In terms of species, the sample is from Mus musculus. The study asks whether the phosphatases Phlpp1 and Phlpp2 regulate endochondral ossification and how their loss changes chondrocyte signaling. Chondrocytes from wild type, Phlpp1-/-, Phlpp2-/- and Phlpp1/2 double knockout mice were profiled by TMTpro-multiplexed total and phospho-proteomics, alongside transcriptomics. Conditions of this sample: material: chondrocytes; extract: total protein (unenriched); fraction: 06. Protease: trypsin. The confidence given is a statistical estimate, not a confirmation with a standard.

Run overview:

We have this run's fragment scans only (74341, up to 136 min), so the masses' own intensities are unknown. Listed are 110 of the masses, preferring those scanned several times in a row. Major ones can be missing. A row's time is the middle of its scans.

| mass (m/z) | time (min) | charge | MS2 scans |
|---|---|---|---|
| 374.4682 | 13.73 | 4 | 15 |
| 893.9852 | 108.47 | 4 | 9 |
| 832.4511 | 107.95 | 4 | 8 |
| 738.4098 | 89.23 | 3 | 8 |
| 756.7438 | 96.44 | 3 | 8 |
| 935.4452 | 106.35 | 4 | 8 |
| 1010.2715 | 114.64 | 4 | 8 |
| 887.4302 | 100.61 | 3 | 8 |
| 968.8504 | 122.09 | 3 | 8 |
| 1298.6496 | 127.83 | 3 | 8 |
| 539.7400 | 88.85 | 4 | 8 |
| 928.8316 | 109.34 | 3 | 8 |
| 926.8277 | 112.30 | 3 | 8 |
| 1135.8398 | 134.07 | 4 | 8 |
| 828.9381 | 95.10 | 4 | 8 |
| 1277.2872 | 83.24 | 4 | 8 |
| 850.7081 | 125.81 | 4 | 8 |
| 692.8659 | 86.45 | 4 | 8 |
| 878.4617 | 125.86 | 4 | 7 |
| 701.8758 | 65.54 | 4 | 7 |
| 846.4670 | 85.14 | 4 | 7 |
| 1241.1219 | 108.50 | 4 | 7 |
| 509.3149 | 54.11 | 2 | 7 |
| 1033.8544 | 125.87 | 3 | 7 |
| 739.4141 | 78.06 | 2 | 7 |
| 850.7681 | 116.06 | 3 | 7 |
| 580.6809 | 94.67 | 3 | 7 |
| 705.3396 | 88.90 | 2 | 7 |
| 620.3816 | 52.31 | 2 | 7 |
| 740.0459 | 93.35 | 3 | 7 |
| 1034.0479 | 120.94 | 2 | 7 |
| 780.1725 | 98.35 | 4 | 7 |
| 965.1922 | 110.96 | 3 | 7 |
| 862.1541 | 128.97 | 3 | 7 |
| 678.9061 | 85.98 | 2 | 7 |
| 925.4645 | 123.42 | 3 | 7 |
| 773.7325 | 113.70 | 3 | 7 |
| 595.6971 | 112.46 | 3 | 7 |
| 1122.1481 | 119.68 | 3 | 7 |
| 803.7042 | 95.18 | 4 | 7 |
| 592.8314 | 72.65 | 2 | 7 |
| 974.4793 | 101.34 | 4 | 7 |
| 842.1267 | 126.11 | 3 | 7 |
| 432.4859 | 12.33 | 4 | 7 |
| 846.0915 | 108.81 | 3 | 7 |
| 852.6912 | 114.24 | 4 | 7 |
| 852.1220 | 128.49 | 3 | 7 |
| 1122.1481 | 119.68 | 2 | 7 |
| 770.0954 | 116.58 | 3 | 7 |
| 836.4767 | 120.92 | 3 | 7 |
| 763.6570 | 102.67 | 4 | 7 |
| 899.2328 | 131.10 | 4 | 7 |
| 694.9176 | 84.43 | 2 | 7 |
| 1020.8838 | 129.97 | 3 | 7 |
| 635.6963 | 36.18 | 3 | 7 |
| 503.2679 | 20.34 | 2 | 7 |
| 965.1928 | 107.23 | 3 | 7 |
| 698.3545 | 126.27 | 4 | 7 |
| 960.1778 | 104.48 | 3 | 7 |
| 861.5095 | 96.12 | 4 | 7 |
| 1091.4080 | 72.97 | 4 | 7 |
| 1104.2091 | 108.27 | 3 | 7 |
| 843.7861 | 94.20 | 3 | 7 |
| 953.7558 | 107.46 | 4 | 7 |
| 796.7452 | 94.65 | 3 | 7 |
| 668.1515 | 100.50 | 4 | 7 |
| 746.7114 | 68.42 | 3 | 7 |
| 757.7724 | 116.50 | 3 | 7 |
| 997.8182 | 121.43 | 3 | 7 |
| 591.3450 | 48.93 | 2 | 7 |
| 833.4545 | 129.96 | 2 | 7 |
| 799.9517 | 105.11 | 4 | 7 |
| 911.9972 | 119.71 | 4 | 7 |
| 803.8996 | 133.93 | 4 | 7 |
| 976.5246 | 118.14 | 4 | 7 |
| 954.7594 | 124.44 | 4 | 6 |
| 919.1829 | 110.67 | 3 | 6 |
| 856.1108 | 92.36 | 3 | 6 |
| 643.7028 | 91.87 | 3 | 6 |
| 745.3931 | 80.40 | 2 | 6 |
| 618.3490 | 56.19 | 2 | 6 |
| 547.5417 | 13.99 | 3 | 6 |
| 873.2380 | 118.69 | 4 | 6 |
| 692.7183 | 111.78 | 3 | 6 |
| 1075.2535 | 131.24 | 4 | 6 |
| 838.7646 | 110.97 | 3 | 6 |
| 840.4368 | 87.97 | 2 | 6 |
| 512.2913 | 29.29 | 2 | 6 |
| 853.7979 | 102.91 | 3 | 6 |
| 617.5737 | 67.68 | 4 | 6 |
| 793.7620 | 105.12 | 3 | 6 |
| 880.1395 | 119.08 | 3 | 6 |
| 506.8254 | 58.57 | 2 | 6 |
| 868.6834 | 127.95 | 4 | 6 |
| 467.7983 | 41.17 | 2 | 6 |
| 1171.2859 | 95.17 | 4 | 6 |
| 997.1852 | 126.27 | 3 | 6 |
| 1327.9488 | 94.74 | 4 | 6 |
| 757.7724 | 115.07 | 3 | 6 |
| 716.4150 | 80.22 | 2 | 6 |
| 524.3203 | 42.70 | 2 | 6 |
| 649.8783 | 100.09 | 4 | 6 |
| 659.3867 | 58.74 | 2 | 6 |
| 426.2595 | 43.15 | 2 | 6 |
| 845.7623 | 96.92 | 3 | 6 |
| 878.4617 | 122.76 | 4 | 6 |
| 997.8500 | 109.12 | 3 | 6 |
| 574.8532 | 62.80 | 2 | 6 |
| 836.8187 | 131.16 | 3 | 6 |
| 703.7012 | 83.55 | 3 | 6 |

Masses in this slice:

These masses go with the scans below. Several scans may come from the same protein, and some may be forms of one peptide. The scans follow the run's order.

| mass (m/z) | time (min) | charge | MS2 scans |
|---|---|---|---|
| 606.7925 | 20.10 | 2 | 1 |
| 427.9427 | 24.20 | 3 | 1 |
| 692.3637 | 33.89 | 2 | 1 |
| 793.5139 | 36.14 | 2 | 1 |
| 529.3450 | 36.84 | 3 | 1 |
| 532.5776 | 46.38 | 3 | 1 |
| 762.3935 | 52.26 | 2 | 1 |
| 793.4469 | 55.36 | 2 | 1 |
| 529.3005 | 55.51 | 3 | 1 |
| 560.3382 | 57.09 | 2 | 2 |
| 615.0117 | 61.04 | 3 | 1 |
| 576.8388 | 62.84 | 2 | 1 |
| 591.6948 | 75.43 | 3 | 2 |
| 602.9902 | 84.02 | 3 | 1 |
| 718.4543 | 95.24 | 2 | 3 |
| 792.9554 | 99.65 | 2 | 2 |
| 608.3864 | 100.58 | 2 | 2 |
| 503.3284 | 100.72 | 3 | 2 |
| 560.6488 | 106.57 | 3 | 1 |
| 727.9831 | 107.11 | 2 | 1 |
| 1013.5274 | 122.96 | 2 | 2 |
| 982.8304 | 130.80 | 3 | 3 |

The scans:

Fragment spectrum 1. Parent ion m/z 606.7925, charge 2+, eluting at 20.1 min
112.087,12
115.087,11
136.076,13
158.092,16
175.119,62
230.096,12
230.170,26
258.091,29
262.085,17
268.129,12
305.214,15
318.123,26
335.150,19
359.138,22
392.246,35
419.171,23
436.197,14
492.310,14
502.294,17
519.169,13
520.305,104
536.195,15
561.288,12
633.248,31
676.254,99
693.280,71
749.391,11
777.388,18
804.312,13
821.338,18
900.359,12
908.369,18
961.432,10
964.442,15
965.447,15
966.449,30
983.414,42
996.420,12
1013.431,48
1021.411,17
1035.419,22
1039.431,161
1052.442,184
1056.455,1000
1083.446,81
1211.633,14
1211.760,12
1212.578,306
Labelled peaks: y(1) +R (175.12) | y(2) +C[+57.0215] (335.15) | y(3) +T (436.20) | y(5) +PC[+57.0215] (693.28) | y(6) +Q (821.34) | b(1) +[+304.2071]-S (392.25) | b(2) +Q (520.31) | b(4) +PC[+57.0215] (777.39) | y(1)-NH3 (158.09) | y(2)-NH3 (318.12) | y(3)-NH3 (419.17) | y(5)-NH3 (676.25) | y(6)-NH3 (804.31) | b(2)-H2O (502.29) | a(2) (492.31) | a(4) (749.39) | precursor (1212.58) | R-NH3 immonium (112.09) | cleaved tag (305.21)
Assignment: [+304.2071]-SQPC[+57.0215]TC[+57.0215]R
Match probability: 99%
From: CMP-N-acetylneuraminate-beta-galactosamide-alpha-2,3-sialyltransferase 1 (St3gal1, P54751)

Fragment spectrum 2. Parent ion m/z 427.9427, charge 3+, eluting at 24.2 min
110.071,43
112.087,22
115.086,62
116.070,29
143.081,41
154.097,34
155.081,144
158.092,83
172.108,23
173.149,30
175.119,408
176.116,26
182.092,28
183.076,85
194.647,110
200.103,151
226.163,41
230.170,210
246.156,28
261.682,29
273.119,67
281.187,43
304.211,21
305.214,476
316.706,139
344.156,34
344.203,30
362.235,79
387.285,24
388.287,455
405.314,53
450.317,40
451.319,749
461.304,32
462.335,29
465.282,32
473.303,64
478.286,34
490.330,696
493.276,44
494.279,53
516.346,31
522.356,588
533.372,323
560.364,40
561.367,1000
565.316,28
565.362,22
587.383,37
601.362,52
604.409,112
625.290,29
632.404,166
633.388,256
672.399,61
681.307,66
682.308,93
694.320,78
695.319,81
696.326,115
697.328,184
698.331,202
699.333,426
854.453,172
Labelled peaks: y(1) +K[+304.2071] (451.32) | y(1)^2 (226.16) | y(2) +A (522.36) | y(2)^2 (261.68) | b(2) +K[+304.2071]G (490.33) | b(3) +A (561.37) | b(3)^2 (281.19) | b(4) +A (632.40) | b(4)^2 (316.71) | y(3)-NH3 (633.39) | b(2)-NH3 (473.30) | a(1) (405.31) | a(2) (462.34) | a(3) (533.37) | a(4) (604.41) | internal AA-CO (115.09) | internal AA (143.08) | internal AQ-CO (172.11) | internal AQ (200.10) | cleaved tag (305.21)
Assignment: K[+304.2071]GAAQAK[+304.2071]
Match probability: 40%
Also possible: something else, 60%
From: Nucleolin (Ncl, P09405), if the peptide is right

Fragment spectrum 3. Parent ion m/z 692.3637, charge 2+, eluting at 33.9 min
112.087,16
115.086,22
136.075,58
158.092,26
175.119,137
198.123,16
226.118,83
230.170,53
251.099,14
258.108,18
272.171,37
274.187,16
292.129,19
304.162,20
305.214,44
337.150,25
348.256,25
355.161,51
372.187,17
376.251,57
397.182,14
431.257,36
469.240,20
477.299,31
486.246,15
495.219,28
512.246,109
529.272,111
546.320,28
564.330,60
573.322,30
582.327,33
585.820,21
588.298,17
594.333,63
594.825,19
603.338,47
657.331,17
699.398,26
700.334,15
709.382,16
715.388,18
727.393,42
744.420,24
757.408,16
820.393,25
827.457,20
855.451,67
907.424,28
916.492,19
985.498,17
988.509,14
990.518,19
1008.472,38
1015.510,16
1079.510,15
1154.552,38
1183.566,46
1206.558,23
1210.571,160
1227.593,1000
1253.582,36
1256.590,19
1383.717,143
Labelled peaks: y(1) +R (175.12) | y(2) +E (304.16) | y(4) +PQ (529.27) | y(5) +Q (657.33) | y(6) +Y (820.39) | y(7) +S (907.42) | y(8) +T (1008.47) | b(1) +[+304.2071]-A (376.25) | b(2) +T (477.30) | b(3) +S (564.33) | b(4) +Y (727.39) | b(5) +Q (855.45) | y(1)-NH3 (158.09) | y(4)-NH3 (512.25) | b(3)-H2O (546.32) | b(4)-H2O (709.38) | a(1) (348.26) | a(4) (699.40) | a(5) (827.46) | precursor (1383.72) | internal PQE-H2O (337.15) | internal PQE (355.16) | R-NH3 immonium (112.09) | Y immonium (136.08) | cleaved tag (305.21)
Assignment: [+304.2071]-ATSYQPQER
Match probability: 99%
From: Transmembrane protein 179B (Tmem179b, Q9CY24)

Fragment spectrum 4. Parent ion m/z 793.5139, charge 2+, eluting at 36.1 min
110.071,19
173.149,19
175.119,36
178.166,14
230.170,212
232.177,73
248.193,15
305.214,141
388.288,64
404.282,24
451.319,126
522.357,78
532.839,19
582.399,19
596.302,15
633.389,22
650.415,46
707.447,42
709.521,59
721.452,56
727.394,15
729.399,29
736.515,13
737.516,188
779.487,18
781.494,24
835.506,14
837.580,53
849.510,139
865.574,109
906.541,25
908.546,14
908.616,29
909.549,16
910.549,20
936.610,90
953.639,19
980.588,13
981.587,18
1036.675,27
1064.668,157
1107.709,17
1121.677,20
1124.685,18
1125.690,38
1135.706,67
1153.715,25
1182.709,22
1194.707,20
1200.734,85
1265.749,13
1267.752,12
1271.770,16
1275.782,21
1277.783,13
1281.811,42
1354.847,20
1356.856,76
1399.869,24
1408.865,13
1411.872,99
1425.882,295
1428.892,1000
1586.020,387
Labelled peaks: y(1) +K[+304.2071] (451.32) | y(2) +A (522.36) | y(3) +Q (650.42) | y(4) +A (721.45) | y(6) +GA (849.51) | b(1) +[+304.2071]-K[+304.2071] (737.52) | b(3) +GA (865.57) | b(4) +A (936.61) | b(5) +Q (1064.67) | b(5)^2 (532.84) | b(6) +A (1135.71) | y(3)-NH3 (633.39) | a(1) (709.52) | a(3) (837.58) | a(4) (908.62) | a(5) (1036.68) | a(6) (1107.71) | precursor (1586.02) | cleaved tag (305.21)
Assignment: [+304.2071]-K[+304.2071]GAAQAK[+304.2071]
Match probability: 99%
From: Nucleolin (Ncl, P09405)

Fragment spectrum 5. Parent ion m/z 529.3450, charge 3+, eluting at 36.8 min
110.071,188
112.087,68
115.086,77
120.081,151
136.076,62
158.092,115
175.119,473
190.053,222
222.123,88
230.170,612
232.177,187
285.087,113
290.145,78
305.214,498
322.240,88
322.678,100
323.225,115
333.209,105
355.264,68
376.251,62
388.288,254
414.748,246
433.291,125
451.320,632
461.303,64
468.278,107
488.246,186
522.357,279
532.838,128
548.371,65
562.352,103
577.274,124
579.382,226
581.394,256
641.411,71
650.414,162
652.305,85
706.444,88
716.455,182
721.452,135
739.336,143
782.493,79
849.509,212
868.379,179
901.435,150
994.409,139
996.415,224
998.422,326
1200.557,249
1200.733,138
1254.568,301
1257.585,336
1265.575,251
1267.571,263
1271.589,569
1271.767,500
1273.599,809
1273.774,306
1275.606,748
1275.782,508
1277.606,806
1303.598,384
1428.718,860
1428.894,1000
The same neutral mass as scan 4, in a different charge state. Shared peaks include scan 4's b(5)^2, y(1), y(2), y(3), y(4) and y(6).
Labelled peaks: y(1) +K[+304.2071] (451.32) | y(2) +A (522.36) | y(3) +Q (650.41) | y(4) +A (721.45) | y(6) +GA (849.51) | b(3)^2 +[+304.2071]-K[+304.2071]GA (433.29) | b(5)^2 +AQ (532.84) | cleaved tag (305.21)
Assignment: [+304.2071]-K[+304.2071]GAAQAK[+304.2071]
Match probability: 90%
From: Nucleolin (Ncl, P09405)

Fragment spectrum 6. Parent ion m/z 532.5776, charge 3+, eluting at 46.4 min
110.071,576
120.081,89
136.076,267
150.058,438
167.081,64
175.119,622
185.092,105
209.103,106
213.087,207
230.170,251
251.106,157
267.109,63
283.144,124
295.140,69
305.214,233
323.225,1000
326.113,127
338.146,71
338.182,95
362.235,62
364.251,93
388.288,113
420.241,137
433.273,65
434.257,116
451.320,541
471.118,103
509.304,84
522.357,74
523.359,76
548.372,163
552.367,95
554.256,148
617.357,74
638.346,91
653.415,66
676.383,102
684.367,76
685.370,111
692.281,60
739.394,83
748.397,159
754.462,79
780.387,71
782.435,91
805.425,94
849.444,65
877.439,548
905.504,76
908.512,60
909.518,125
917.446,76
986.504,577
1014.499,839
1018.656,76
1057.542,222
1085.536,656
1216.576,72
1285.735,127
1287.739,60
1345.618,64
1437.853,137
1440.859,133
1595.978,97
Labelled peaks: y(1) +M (150.06) | y(2) +T (251.11) | b(3) +[+304.2071]-PSQ (617.36) | b(4) +M (748.40) | b(5) +E (877.44) | b(6) +H (1014.50) | b(7) +A (1085.54) | b(8) +M (1216.58) | b(9) +E (1345.62) | a(5) (849.44) | a(6) (986.50) | a(7) (1057.54) | internal EHA (338.15) | H immonium (110.07) | cleaved tag (305.21)
Assignment: [+304.2071]-PSQMEHAMETM
Match probability: 99%
From: Protein S100-A10 (S100a10, P08207)

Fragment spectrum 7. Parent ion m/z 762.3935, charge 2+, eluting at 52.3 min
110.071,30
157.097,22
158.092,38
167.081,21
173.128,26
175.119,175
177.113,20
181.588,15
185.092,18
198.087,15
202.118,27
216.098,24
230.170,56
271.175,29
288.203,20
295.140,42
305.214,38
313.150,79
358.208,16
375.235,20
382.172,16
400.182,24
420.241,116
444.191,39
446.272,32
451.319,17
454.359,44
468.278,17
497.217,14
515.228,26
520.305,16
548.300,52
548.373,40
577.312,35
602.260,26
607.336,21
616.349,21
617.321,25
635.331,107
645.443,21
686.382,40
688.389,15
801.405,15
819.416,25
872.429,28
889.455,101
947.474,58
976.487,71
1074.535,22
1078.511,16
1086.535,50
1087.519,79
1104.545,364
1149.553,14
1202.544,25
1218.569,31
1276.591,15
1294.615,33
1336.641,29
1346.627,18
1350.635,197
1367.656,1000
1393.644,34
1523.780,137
Labelled peaks: y(1) +R (175.12) | y(2) +L (288.20) | y(3) +S (375.24) | y(4) +A (446.27) | y(5) +M (577.31) | y(8) +PSQ (889.46) | y(9) +S (976.49) | y(10) +Q (1104.55) | b(1) +[+304.2071]-D (420.24) | b(2) +Q (548.30) | b(3) +S (635.33) | b(5) +PS (819.42) | b(6) +Q (947.47) | b(7) +M (1078.51) | b(8) +A (1149.55) | y(1)-NH3 (158.09) | y(2)-NH3 (271.18) | y(3)-NH3 (358.21) | y(8)-NH3 (872.43) | y(10)-H2O (1086.54) | y(10)-NH3 (1087.52) | b(3)-H2O (617.32) | b(5)-H2O (801.41) | b(9)-H2O (1218.57) | a(2) (520.31) | a(3) (607.34) | precursor (1523.78) | internal SP-CO (157.10) | internal SP-H2O (167.08) | internal SP (185.09) | internal QS-H2O (198.09) | internal QS (216.10) | internal QSP-H2O (295.14) | internal QSP (313.15) | internal QSPS (400.18) | internal PSQM (444.19) | internal PSQMA (515.23) | internal PSQMAS (602.26) | cleaved tag (305.21)
Assignment: [+304.2071]-DQSPSQMASLR
Match probability: 99%
From: Heme oxygenase 1 (Hmox1, P14901)

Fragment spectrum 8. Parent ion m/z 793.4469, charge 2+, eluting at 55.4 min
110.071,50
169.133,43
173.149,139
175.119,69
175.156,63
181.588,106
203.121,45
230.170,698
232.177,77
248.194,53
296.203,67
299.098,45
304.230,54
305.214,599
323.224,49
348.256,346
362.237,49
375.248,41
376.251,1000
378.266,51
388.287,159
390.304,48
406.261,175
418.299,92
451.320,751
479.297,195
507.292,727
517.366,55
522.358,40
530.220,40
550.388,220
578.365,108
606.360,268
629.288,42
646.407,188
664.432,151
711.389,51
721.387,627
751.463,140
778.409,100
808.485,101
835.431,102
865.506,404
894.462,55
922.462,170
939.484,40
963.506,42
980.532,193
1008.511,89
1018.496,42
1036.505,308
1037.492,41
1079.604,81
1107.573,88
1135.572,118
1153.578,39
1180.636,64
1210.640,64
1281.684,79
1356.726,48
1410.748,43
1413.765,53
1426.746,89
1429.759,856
Labelled peaks: y(1) +K[+304.2071] (451.32) | y(2) +V (550.39) | y(3) +N (664.43) | y(4) +S (751.46) | y(5) +G (808.49) | y(6) +G (865.51) | y(7) +D (980.53) | y(8) +V (1079.60) | y(9) +M (1210.64) | b(1) +[+304.2071]-A (376.25) | b(2) +M (507.29) | b(3) +V (606.36) | b(4) +D (721.39) | b(5) +G (778.41) | b(6) +G (835.43) | b(7) +S (922.46) | b(8) +N (1036.51) | b(9) +V (1135.57) | y(7)-NH3 (963.51) | b(8)-H2O (1018.50) | a(1) (348.26) | a(2) (479.30) | a(3) (578.37) | a(7) (894.46) | a(8) (1008.51) | a(9) (1107.57) | cleaved tag (305.21)
Assignment: [+304.2071]-AMVDGGSNVK[+304.2071]
Match probability: 99%
From: Golgi-resident adenosine 3',5'-bisphosphate 3'-phosphatase (Bpnt2, Q80V26)

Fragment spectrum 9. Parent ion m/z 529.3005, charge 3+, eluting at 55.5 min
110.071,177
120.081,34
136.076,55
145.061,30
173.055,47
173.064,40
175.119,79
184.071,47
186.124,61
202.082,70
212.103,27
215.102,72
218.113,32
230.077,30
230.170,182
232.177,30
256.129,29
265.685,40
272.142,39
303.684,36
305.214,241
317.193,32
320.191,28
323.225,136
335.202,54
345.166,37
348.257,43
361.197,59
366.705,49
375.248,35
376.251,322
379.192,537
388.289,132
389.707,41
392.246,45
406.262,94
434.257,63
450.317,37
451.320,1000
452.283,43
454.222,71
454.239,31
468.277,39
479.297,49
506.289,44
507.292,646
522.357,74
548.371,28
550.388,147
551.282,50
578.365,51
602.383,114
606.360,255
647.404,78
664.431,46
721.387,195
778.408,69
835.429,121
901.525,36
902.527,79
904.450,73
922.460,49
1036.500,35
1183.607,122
The same neutral mass as scan 8, at another charge and at about the same time. The peaks in common include scan 8's b(4), b(5), b(6), b(7), b(8), y(1), y(2) and y(3).
Labelled peaks: y(1) +K[+304.2071] (451.32) | y(2) +V (550.39) | y(3) +N (664.43) | b(1) +[+304.2071]-A (376.25) | b(2) +M (507.29) | b(3) +V (606.36) | b(4) +D (721.39) | b(5) +G (778.41) | b(6) +G (835.43) | b(7) +S (922.46) | b(8) +N (1036.50) | y(3)-NH3 (647.40) | b(7)-H2O (904.45) | a(1) (348.26) | a(2) (479.30) | a(3) (578.37) | internal GS (145.06) | internal DG (173.06) | internal SN-H2O (184.07) | internal SN (202.08) | internal VD (215.10) | internal DGG (230.08) | cleaved tag (305.21)
Assignment: [+304.2071]-AMVDGGSNVK[+304.2071]
Match probability: 99%
From: Golgi-resident adenosine 3',5'-bisphosphate 3'-phosphatase (Bpnt2, Q80V26)

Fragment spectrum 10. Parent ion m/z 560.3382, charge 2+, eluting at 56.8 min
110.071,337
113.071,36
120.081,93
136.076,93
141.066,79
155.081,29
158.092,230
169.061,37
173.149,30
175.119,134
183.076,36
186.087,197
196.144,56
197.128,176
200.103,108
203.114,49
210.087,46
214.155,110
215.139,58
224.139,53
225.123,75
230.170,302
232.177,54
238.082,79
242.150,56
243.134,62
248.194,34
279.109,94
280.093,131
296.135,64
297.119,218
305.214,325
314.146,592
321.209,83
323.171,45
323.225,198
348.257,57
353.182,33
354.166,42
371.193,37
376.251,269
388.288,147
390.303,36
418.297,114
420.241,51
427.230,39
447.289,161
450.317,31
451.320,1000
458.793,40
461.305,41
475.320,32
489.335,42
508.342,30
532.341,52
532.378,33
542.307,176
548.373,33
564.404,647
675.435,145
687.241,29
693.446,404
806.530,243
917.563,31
Labelled peaks: y(1) +K[+304.2071] (451.32) | y(2) +L (564.40) | y(3) +E (693.45) | y(4) +L (806.53) | b(2) +NA (186.09) | b(3) +Q (314.15) | b(4) +L (427.23) | y(3)-H2O (675.44) | y(5)-NH3 (917.56) | y(5)-H2O^2 (458.79) | b(2)-NH3 (169.06) | b(3)-H2O (296.14) | b(3)-NH3 (297.12) | a(2) (158.09) | internal AQ (200.10) | internal QL-CO (214.16) | internal LE-CO (215.14) | internal LE-H2O (225.12) | internal QL (242.15) | internal LE (243.13) | internal QLE-H2O (353.18) | internal QLE (371.19) | cleaved tag (305.21)
Assignment: NAQLELK[+304.2071]
Match probability: 98%
From: DnaJ homolog subfamily C member 7 (Dnajc7, Q9QYI3)

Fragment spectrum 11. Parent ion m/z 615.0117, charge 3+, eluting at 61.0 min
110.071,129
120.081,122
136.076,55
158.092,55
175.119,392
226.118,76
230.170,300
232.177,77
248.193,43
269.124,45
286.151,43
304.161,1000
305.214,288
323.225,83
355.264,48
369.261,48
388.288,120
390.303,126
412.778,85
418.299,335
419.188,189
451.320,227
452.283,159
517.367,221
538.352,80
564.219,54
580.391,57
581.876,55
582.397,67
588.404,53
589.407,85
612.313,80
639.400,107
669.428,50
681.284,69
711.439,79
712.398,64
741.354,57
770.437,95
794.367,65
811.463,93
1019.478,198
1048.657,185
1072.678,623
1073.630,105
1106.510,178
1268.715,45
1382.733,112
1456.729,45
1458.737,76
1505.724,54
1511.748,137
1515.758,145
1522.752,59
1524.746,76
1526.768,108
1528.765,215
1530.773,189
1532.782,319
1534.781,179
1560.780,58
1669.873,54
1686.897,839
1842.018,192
Labelled peaks: y(1) +R (175.12) | y(2) +E (304.16) | y(3) +D (419.19) | y(5) +FD (681.28) | y(6) +I (794.37) | y(8) +PQ (1019.48) | y(9) +S (1106.51) | b(1)^2 +[+304.2071]-K[+304.2071] (369.26) | b(2)^2 +S (412.78) | b(5)^2 +PQI (581.88) | b(8)^2 +FDD (770.44) | y(1)-NH3 (158.09) | y(2)-H2O (286.15) | F immonium (120.08) | cleaved tag (305.21)
Assignment: [+304.2071]-K[+304.2071]SPQIFDDER
Match probability: 99%
From: Unconventional myosin-Id (Myo1d, Q5SYD0)

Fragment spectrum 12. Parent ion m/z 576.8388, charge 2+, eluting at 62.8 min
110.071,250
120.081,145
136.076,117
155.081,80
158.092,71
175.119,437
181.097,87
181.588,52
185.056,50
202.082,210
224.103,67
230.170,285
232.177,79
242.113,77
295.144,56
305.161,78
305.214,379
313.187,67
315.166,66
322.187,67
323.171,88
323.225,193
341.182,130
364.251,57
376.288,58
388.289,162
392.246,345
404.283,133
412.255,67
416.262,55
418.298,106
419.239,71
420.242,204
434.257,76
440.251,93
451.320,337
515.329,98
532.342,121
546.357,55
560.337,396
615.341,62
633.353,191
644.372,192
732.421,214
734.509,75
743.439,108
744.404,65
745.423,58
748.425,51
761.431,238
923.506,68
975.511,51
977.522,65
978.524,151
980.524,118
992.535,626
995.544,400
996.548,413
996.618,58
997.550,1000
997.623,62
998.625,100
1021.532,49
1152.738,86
Labelled peaks: y(1) +R (175.12) | y(2) +F (322.19) | y(7) (761.43) | b(1) +[+304.2071]-S (392.25) | b(4) +PGS (633.35) | b(5) +V (732.42) | y(1)-NH3 (158.09) | y(2)-NH3 (305.16) | y(7)-NH3 (744.40) | b(4)-H2O (615.34) | a(1) (364.25) | F immonium (120.08) | cleaved tag (305.21)
Assignment: [+304.2071]-SPGSVVFR
Match probability: 98%
From: Renin receptor (Atp6ap2, Q9CYN9)

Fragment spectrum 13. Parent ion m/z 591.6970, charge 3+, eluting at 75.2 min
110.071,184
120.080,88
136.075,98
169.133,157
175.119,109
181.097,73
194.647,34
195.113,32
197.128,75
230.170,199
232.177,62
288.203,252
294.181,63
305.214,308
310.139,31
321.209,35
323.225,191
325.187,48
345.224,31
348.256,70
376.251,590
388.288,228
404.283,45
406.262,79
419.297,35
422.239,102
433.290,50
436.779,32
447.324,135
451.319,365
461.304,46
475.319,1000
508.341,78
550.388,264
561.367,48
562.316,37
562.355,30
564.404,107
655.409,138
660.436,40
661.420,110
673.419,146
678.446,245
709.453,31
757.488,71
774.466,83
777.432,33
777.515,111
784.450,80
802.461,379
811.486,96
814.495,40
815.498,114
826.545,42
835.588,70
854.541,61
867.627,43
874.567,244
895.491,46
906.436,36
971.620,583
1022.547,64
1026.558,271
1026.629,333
Labelled peaks: y(2) +K[+304.2071]V (550.39) | y(3) +Q (678.45) | y(4) +V (777.52) | y(5) +P (874.57) | y(6) +P (971.62) | b(1) +[+304.2071]-A (376.25) | b(2) +V (475.32) | b(4) +PT (673.42) | b(5) +E (802.46) | y(3)-H2O (660.44) | y(3)-NH3 (661.42) | b(4)-H2O (655.41) | b(5)-H2O (784.45) | a(1) (348.26) | a(2) (447.32) | a(5) (774.47) | internal VP-CO (169.13) | internal PP (195.11) | internal VP (197.13) | internal PPV (294.18) | internal PVQ (325.19) | internal PPVQ (422.24) | internal QK[+304.2071] (561.37) | internal PVQK[+304.2071] (757.49) | internal PPVQK[+304.2071] (854.54) | cleaved tag (305.21)
Assignment: [+304.2071]-AVPTEPPVQK[+304.2071]V
Match probability: 99%
From: Adenosine 3'-phospho 5'-phosphosulfate transporter 1 (Slc35b2, Q91ZN5)

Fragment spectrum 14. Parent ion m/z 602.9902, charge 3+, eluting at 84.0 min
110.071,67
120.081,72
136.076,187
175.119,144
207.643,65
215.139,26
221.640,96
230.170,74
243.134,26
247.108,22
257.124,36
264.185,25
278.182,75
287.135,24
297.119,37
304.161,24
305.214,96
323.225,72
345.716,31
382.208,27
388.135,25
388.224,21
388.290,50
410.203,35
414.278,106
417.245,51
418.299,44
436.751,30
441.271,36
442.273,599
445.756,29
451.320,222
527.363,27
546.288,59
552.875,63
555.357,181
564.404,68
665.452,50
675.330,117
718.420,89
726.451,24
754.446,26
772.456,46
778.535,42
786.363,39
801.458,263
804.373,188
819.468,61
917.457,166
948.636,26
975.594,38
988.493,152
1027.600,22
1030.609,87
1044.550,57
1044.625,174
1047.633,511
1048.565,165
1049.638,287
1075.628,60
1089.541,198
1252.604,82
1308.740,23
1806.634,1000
Labelled peaks: y(1) +R (175.12) | y(2) +E (304.16) | y(3) +I (417.25) | y(4) +E (546.29) | y(5) +E (675.33) | y(6) +E (804.37) | y(7) +L (917.46) | y(8) +A (988.49) | y(9) +T (1089.54) | y(10) +Y (1252.60) | b(1) +[+304.2071]-H (442.27) | b(1)^2 (221.64) | b(2) +I (555.36) | b(2)^2 (278.18) | b(3) +Y (718.42) | b(4) +T (819.47) | b(5)^2 +A (445.76) | y(2)-NH3 (287.14) | y(6)-H2O (786.36) | b(4)-H2O (801.46) | b(5)-H2O^2 (436.75) | a(1) (414.28) | a(2) (527.36) | internal LE-CO (215.14) | internal LE (243.13) | internal EEE (388.14) | H immonium (110.07) | Y immonium (136.08) | cleaved tag (305.21)
Assignment: [+304.2071]-HIYTALEEEIER
Match probability: 99%
From: Heme oxygenase 1 (Hmox1, P14901)

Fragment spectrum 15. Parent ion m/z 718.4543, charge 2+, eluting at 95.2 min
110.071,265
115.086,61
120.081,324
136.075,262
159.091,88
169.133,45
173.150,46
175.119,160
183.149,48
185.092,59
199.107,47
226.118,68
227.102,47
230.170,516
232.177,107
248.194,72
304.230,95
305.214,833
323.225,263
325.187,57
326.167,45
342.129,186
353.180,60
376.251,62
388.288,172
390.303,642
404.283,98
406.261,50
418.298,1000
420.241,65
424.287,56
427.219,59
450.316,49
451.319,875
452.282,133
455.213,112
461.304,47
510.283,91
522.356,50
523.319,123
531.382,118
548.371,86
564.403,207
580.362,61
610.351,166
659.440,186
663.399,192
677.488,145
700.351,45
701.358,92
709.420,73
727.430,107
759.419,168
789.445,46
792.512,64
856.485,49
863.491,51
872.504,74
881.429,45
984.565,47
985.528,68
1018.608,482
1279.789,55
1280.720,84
Labelled peaks: y(1) +K[+304.2071] (451.32) | y(2) +L (564.40) | y(3) +I (677.49) | y(4) +D (792.51) | y(6) +PE (1018.61) | b(1) +[+304.2071]-I (418.30) | b(4) +PED (759.42) | b(5) +I (872.50) | a(1) (390.30) | internal PED (342.13) | internal PEDI (455.21) | cleaved tag (305.21)
Assignment: [+304.2071]-IPEDILK[+304.2071]
Match probability: 99%
From: Golgi-resident adenosine 3',5'-bisphosphate 3'-phosphatase (Bpnt2, Q80V26) (or a close relative)

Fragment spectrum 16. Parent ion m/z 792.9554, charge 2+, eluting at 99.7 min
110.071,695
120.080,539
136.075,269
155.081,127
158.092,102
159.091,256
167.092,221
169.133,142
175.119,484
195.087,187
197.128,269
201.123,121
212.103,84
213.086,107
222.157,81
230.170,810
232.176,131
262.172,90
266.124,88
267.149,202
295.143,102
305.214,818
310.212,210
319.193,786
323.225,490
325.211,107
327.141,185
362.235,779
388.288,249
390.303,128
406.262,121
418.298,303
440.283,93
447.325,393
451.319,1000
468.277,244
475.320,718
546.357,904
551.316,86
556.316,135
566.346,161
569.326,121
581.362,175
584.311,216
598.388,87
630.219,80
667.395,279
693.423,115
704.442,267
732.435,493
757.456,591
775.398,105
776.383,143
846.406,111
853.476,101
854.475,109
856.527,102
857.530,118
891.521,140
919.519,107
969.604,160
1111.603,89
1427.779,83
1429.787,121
Labelled peaks: y(1) +K[+304.2071] (451.32) | y(2) +D (566.35) | y(3) +T (667.40) | y(4) +W (853.48) | b(1) +[+304.2071]-G (362.24) | b(2) +I (475.32) | b(3) +A (546.36) | b(4) +W (732.44) | a(2) (447.33) | a(4) (704.44) | W immonium (159.09) | cleaved tag (305.21) | y(4) isotope (854.48)
Assignment: [+304.2071]-GIAWWTDK[+304.2071]
Match probability: 99%
From: Cell cycle control protein 50A (Tmem30a, Q8VEK0)

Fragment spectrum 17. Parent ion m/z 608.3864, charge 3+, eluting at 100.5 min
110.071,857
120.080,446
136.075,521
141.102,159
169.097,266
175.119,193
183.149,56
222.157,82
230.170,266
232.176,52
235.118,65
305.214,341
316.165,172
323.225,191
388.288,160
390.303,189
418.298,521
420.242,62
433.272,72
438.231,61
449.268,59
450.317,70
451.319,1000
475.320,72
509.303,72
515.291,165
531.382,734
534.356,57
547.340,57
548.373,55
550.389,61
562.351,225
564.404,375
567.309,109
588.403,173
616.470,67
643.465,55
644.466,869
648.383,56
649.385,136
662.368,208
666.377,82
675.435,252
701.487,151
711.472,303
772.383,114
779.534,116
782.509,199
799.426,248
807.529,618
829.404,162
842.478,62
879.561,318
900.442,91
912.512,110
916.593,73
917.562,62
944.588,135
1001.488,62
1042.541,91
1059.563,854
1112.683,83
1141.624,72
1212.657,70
Labelled peaks: y(1) +K[+304.2071] (451.32) | y(2) +I (564.40) | y(3) +F (711.47) | y(4) +A (782.51) | y(5) +P (879.56) | b(1) +[+304.2071]-I (418.30) | b(2) +L (531.38) | b(3) +I (644.47) | b(4) +Y (807.53) | b(5) +H (944.59) | b(7) +PA (1112.68) | a(1) (390.30) | a(3) (616.47) | a(4) (779.53) | a(5) (916.59) | internal PA-CO (141.10) | internal PA (169.10) | internal HP (235.12) | internal PAF (316.17) | H immonium (110.07) | F immonium (120.08) | Y immonium (136.08) | cleaved tag (305.21)
Assignment: [+304.2071]-ILIYHPAFIK[+304.2071]
Match probability: 99%
From: CMP-N-acetylneuraminate-beta-galactosamide-alpha-2,3-sialyltransferase 1 (St3gal1, P54751)

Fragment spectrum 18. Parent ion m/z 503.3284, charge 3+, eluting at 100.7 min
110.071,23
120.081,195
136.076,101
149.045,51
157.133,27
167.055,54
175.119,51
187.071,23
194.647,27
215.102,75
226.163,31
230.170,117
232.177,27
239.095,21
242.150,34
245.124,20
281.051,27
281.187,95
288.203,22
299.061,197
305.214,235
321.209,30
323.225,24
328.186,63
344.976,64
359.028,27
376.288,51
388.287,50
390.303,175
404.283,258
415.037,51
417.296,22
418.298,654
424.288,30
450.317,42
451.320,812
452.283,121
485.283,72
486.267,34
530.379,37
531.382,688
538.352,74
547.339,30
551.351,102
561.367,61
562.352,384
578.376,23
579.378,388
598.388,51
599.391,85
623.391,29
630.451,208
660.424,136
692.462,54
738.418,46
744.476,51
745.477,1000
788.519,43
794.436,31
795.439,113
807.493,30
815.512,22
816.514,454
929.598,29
Labelled peaks: y(1) +K[+304.2071] (451.32) | y(1)^2 (226.16) | y(2) +Q (579.38) | y(3) +L (692.46) | b(1) +[+304.2071]-I (418.30) | b(2) +L (531.38) | b(3) +V (630.45) | b(4) +D (745.48) | b(5) +A (816.51) | b(6) +L (929.60) | y(2)-H2O (561.37) | y(2)-NH3 (562.35) | a(1) (390.30) | a(5) (788.52) | internal DA (187.07) | internal VD (215.10) | internal LQ (242.15) | internal LVD (328.19) | cleaved tag (305.21)
Assignment: [+304.2071]-ILVDALQK[+304.2071]
Match probability: 99%
From: Renin receptor (Atp6ap2, Q9CYN9)

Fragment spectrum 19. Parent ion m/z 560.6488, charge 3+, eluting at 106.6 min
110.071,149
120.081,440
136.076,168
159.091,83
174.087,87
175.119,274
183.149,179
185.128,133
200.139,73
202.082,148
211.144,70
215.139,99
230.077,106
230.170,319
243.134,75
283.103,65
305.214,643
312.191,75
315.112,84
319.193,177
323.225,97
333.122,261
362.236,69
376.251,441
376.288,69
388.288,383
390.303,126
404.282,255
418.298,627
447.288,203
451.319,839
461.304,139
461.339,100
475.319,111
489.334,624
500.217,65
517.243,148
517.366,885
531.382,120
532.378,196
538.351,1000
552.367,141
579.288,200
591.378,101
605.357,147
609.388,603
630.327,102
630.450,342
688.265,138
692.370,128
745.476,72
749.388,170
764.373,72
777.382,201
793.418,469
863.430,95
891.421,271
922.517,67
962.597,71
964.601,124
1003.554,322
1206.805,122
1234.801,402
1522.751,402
Labelled peaks: y(1) +K[+304.2071] (451.32) | y(2) +S (538.35) | y(3) +A (609.39) | b(2) +NS (202.08) | b(3) +M (333.12) | b(5) +IA (517.24) | b(6) +L (630.33) | y(3)-H2O (591.38) | b(3)-H2O (315.11) | b(5)-NH3 (500.22) | a(2) (174.09) | cleaved tag (305.21)
Assignment: NSMIALVDNLASK[+304.2071]
Match probability: 99%
From: Unconventional myosin-Id (Myo1d, Q5SYD0)

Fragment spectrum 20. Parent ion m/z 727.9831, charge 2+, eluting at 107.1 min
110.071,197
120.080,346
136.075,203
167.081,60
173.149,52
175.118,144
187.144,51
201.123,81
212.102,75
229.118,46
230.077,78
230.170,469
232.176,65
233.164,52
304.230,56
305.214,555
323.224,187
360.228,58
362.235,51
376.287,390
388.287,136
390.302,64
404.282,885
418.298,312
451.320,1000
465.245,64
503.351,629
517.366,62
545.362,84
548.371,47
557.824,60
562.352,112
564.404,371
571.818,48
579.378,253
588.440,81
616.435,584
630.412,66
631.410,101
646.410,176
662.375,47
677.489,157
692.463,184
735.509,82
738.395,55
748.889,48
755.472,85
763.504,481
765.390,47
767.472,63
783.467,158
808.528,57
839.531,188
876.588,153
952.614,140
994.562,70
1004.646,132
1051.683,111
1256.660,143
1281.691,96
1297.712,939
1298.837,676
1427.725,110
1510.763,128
Labelled peaks: y(1) +K[+304.2071] (451.32) | y(2) +Q (579.38) | y(3) +L (692.46) | y(4) +F (839.53) | y(5) +L (952.61) | y(6) +V (1051.68) | b(1) +[+304.2071]-V (404.28) | b(2) +V (503.35) | b(3) +L (616.44) | b(4) +F (763.50) | b(5) +L (876.59) | b(6) +Q (1004.65) | y(2)-NH3 (562.35) | a(1) (376.29) | a(3) (588.44) | a(4) (735.51) | internal VLF (360.23) | F immonium (120.08) | cleaved tag (305.21)
Assignment: [+304.2071]-VVLFLQK[+304.2071]
Match probability: 99%
From: Unconventional myosin-Id (Myo1d, Q5SYD0)

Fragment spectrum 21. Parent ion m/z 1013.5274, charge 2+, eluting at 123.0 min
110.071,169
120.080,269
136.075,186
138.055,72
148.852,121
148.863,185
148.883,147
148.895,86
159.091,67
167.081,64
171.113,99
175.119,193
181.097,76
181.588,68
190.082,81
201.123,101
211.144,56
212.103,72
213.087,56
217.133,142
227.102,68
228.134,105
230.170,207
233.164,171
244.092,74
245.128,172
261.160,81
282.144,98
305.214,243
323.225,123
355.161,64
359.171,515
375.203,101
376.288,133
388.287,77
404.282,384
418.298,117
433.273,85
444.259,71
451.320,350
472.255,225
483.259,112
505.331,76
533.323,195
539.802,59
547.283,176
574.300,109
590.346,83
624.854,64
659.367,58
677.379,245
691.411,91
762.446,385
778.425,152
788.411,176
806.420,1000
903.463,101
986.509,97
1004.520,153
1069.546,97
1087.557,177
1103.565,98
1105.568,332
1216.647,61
Labelled peaks: y(2) +GN (190.08) | b(1) +[+304.2071]-V (404.28) | b(2) +E (533.32) | b(3) +G (590.35) | b(4) +S (677.38) | b(5) +E (806.42) | b(7) +PT (1004.52) | b(8) +T (1105.57) | b(4)-H2O (659.37) | b(5)-H2O (788.41) | b(7)-H2O (986.51) | b(8)-H2O (1087.56) | a(1) (376.29) | a(2) (505.33) | a(5) (778.43) | internal PFN (359.17) | internal FNL (375.20) | internal PFNL (472.26) | F immonium (120.08) | cleaved tag (305.21)
Assignment: [+304.2071]-VEGSEPTTPFNLFIGN
Match probability: 99%
From: Nucleolin (Ncl, P09405)

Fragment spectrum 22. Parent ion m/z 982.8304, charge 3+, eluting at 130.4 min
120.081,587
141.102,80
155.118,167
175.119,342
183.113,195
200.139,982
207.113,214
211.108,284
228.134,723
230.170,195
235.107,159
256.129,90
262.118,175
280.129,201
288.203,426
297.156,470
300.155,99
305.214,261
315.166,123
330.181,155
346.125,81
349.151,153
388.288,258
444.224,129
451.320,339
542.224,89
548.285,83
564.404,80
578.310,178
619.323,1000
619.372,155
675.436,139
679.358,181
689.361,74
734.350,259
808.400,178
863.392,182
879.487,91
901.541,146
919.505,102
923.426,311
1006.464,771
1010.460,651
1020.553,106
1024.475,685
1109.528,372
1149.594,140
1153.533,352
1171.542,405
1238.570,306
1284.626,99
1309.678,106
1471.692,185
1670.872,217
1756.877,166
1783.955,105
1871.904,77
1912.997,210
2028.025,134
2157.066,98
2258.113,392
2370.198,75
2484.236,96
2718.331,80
Labelled peaks: y(1) +R (175.12) | y(2) +I (288.20) | y(4) +ME (548.29) | y(5) +A (619.32) | y(6) +D (734.35) | y(7) +E (863.39) | y(8) +F (1010.46) | y(9) +V (1109.53) | y(10) +E (1238.57) | y(11) +K[+304.2071] (1670.87) | y(12) +L (1783.96) | y(13) +E (1913.00) | y(14) +D (2028.03) | y(15) +E (2157.07) | y(16) +T (2258.11) | b(2) +NL (228.13) | b(3) +S (315.17) | b(6) +FNI (689.36) | b(2)-NH3 (211.11) | b(3)-H2O (297.16) | b(4)-H2O (444.22) | a(2) (200.14) | internal SF-CO (207.11) | internal SF (235.11) | internal FN (262.12) | internal TED (346.13) | internal SFN (349.15) | internal ELK[+304.2071] (675.44) | F immonium (120.08) | cleaved tag (305.21)
Assignment: NLSFNITEDELK[+304.2071]EVFEDAMEIR
Match probability: 99%
From: Nucleolin (Ncl, P09405)

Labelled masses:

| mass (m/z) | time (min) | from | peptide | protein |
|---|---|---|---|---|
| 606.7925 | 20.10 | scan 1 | [+304.2071]-SQPC[+57.0215]TC[+57.0215]R | St3gal1 |
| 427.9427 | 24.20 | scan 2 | K[+304.2071]GAAQAK[+304.2071] (only a guess) | Ncl, if the peptide is right |
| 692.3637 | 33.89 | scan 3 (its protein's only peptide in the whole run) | [+304.2071]-ATSYQPQER | Tmem179b (rests on one peptide) |
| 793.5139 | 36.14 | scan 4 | [+304.2071]-K[+304.2071]GAAQAK[+304.2071] | Ncl |
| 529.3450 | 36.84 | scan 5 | [+304.2071]-K[+304.2071]GAAQAK[+304.2071] | Ncl |
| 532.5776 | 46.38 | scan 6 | [+304.2071]-PSQMEHAMETM | S100a10 |
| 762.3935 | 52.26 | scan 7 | [+304.2071]-DQSPSQMASLR | Hmox1 |
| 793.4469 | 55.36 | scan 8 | [+304.2071]-AMVDGGSNVK[+304.2071] | Bpnt2 |
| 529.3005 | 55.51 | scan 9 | [+304.2071]-AMVDGGSNVK[+304.2071] | Bpnt2 |
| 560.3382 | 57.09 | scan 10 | NAQLELK[+304.2071] | Dnajc7 |
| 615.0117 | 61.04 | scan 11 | [+304.2071]-K[+304.2071]SPQIFDDER | Myo1d |
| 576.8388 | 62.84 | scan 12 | [+304.2071]-SPGSVVFR | Atp6ap2 |
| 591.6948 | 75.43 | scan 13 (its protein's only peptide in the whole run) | [+304.2071]-AVPTEPPVQK[+304.2071]V | Slc35b2 (rests on one peptide) |
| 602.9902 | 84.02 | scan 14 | [+304.2071]-HIYTALEEEIER | Hmox1 |
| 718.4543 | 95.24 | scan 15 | [+304.2071]-IPEDILK[+304.2071] | Bpnt2 (or a close relative) |
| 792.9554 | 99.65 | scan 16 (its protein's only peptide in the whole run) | [+304.2071]-GIAWWTDK[+304.2071] | Tmem30a (rests on one peptide) |
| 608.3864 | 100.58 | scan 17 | [+304.2071]-ILIYHPAFIK[+304.2071] | St3gal1 |
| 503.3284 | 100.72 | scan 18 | [+304.2071]-ILVDALQK[+304.2071] | Atp6ap2 |
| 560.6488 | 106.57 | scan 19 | NSMIALVDNLASK[+304.2071] | Myo1d |
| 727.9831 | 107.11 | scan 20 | [+304.2071]-VVLFLQK[+304.2071] | Myo1d |
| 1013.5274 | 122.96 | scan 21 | [+304.2071]-VEGSEPTTPFNLFIGN | Ncl |
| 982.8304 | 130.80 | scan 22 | NLSFNITEDELK[+304.2071]EVFEDAMEIR | Ncl |

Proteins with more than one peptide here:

- Scans 1 and 17: 2 peptides of CMP-N-acetylneuraminate-beta-galactosamide-alpha-2,3-sialyltransferase 1 (St3gal1, P54751). These scans cover residues 53-59 and 241-250 of its 337 residues.
- Scans 4, 5, 21 and 22: 3 peptides of Nucleolin (Ncl, P09405). These scans cover residues 110-116, 300-315 and 401-422 of its 707 residues. Scan 2 may belong here too.
- Scans 7 and 14: 2 peptides of Heme oxygenase 1 (Hmox1, P14901). These scans cover residues 56-67 and 227-237 of its 289 residues.
- Scans 8, 9 and 15: 2 peptides of Golgi-resident adenosine 3',5'-bisphosphate 3'-phosphatase (Bpnt2, Q80V26). These scans cover residues 148-154 and 216-225 of its 356 residues. 1 of the peptides could also come from a close relative.
- Scans 11, 19 and 20: 3 peptides of Unconventional myosin-Id (Myo1d, Q5SYD0). These scans cover residues 570-582, 596-605 and 701-707 of its 1006 residues.
- Scans 12 and 18: 2 peptides of Renin receptor (Atp6ap2, Q9CYN9). These scans cover residues 25-32 and 240-247 of its 350 residues.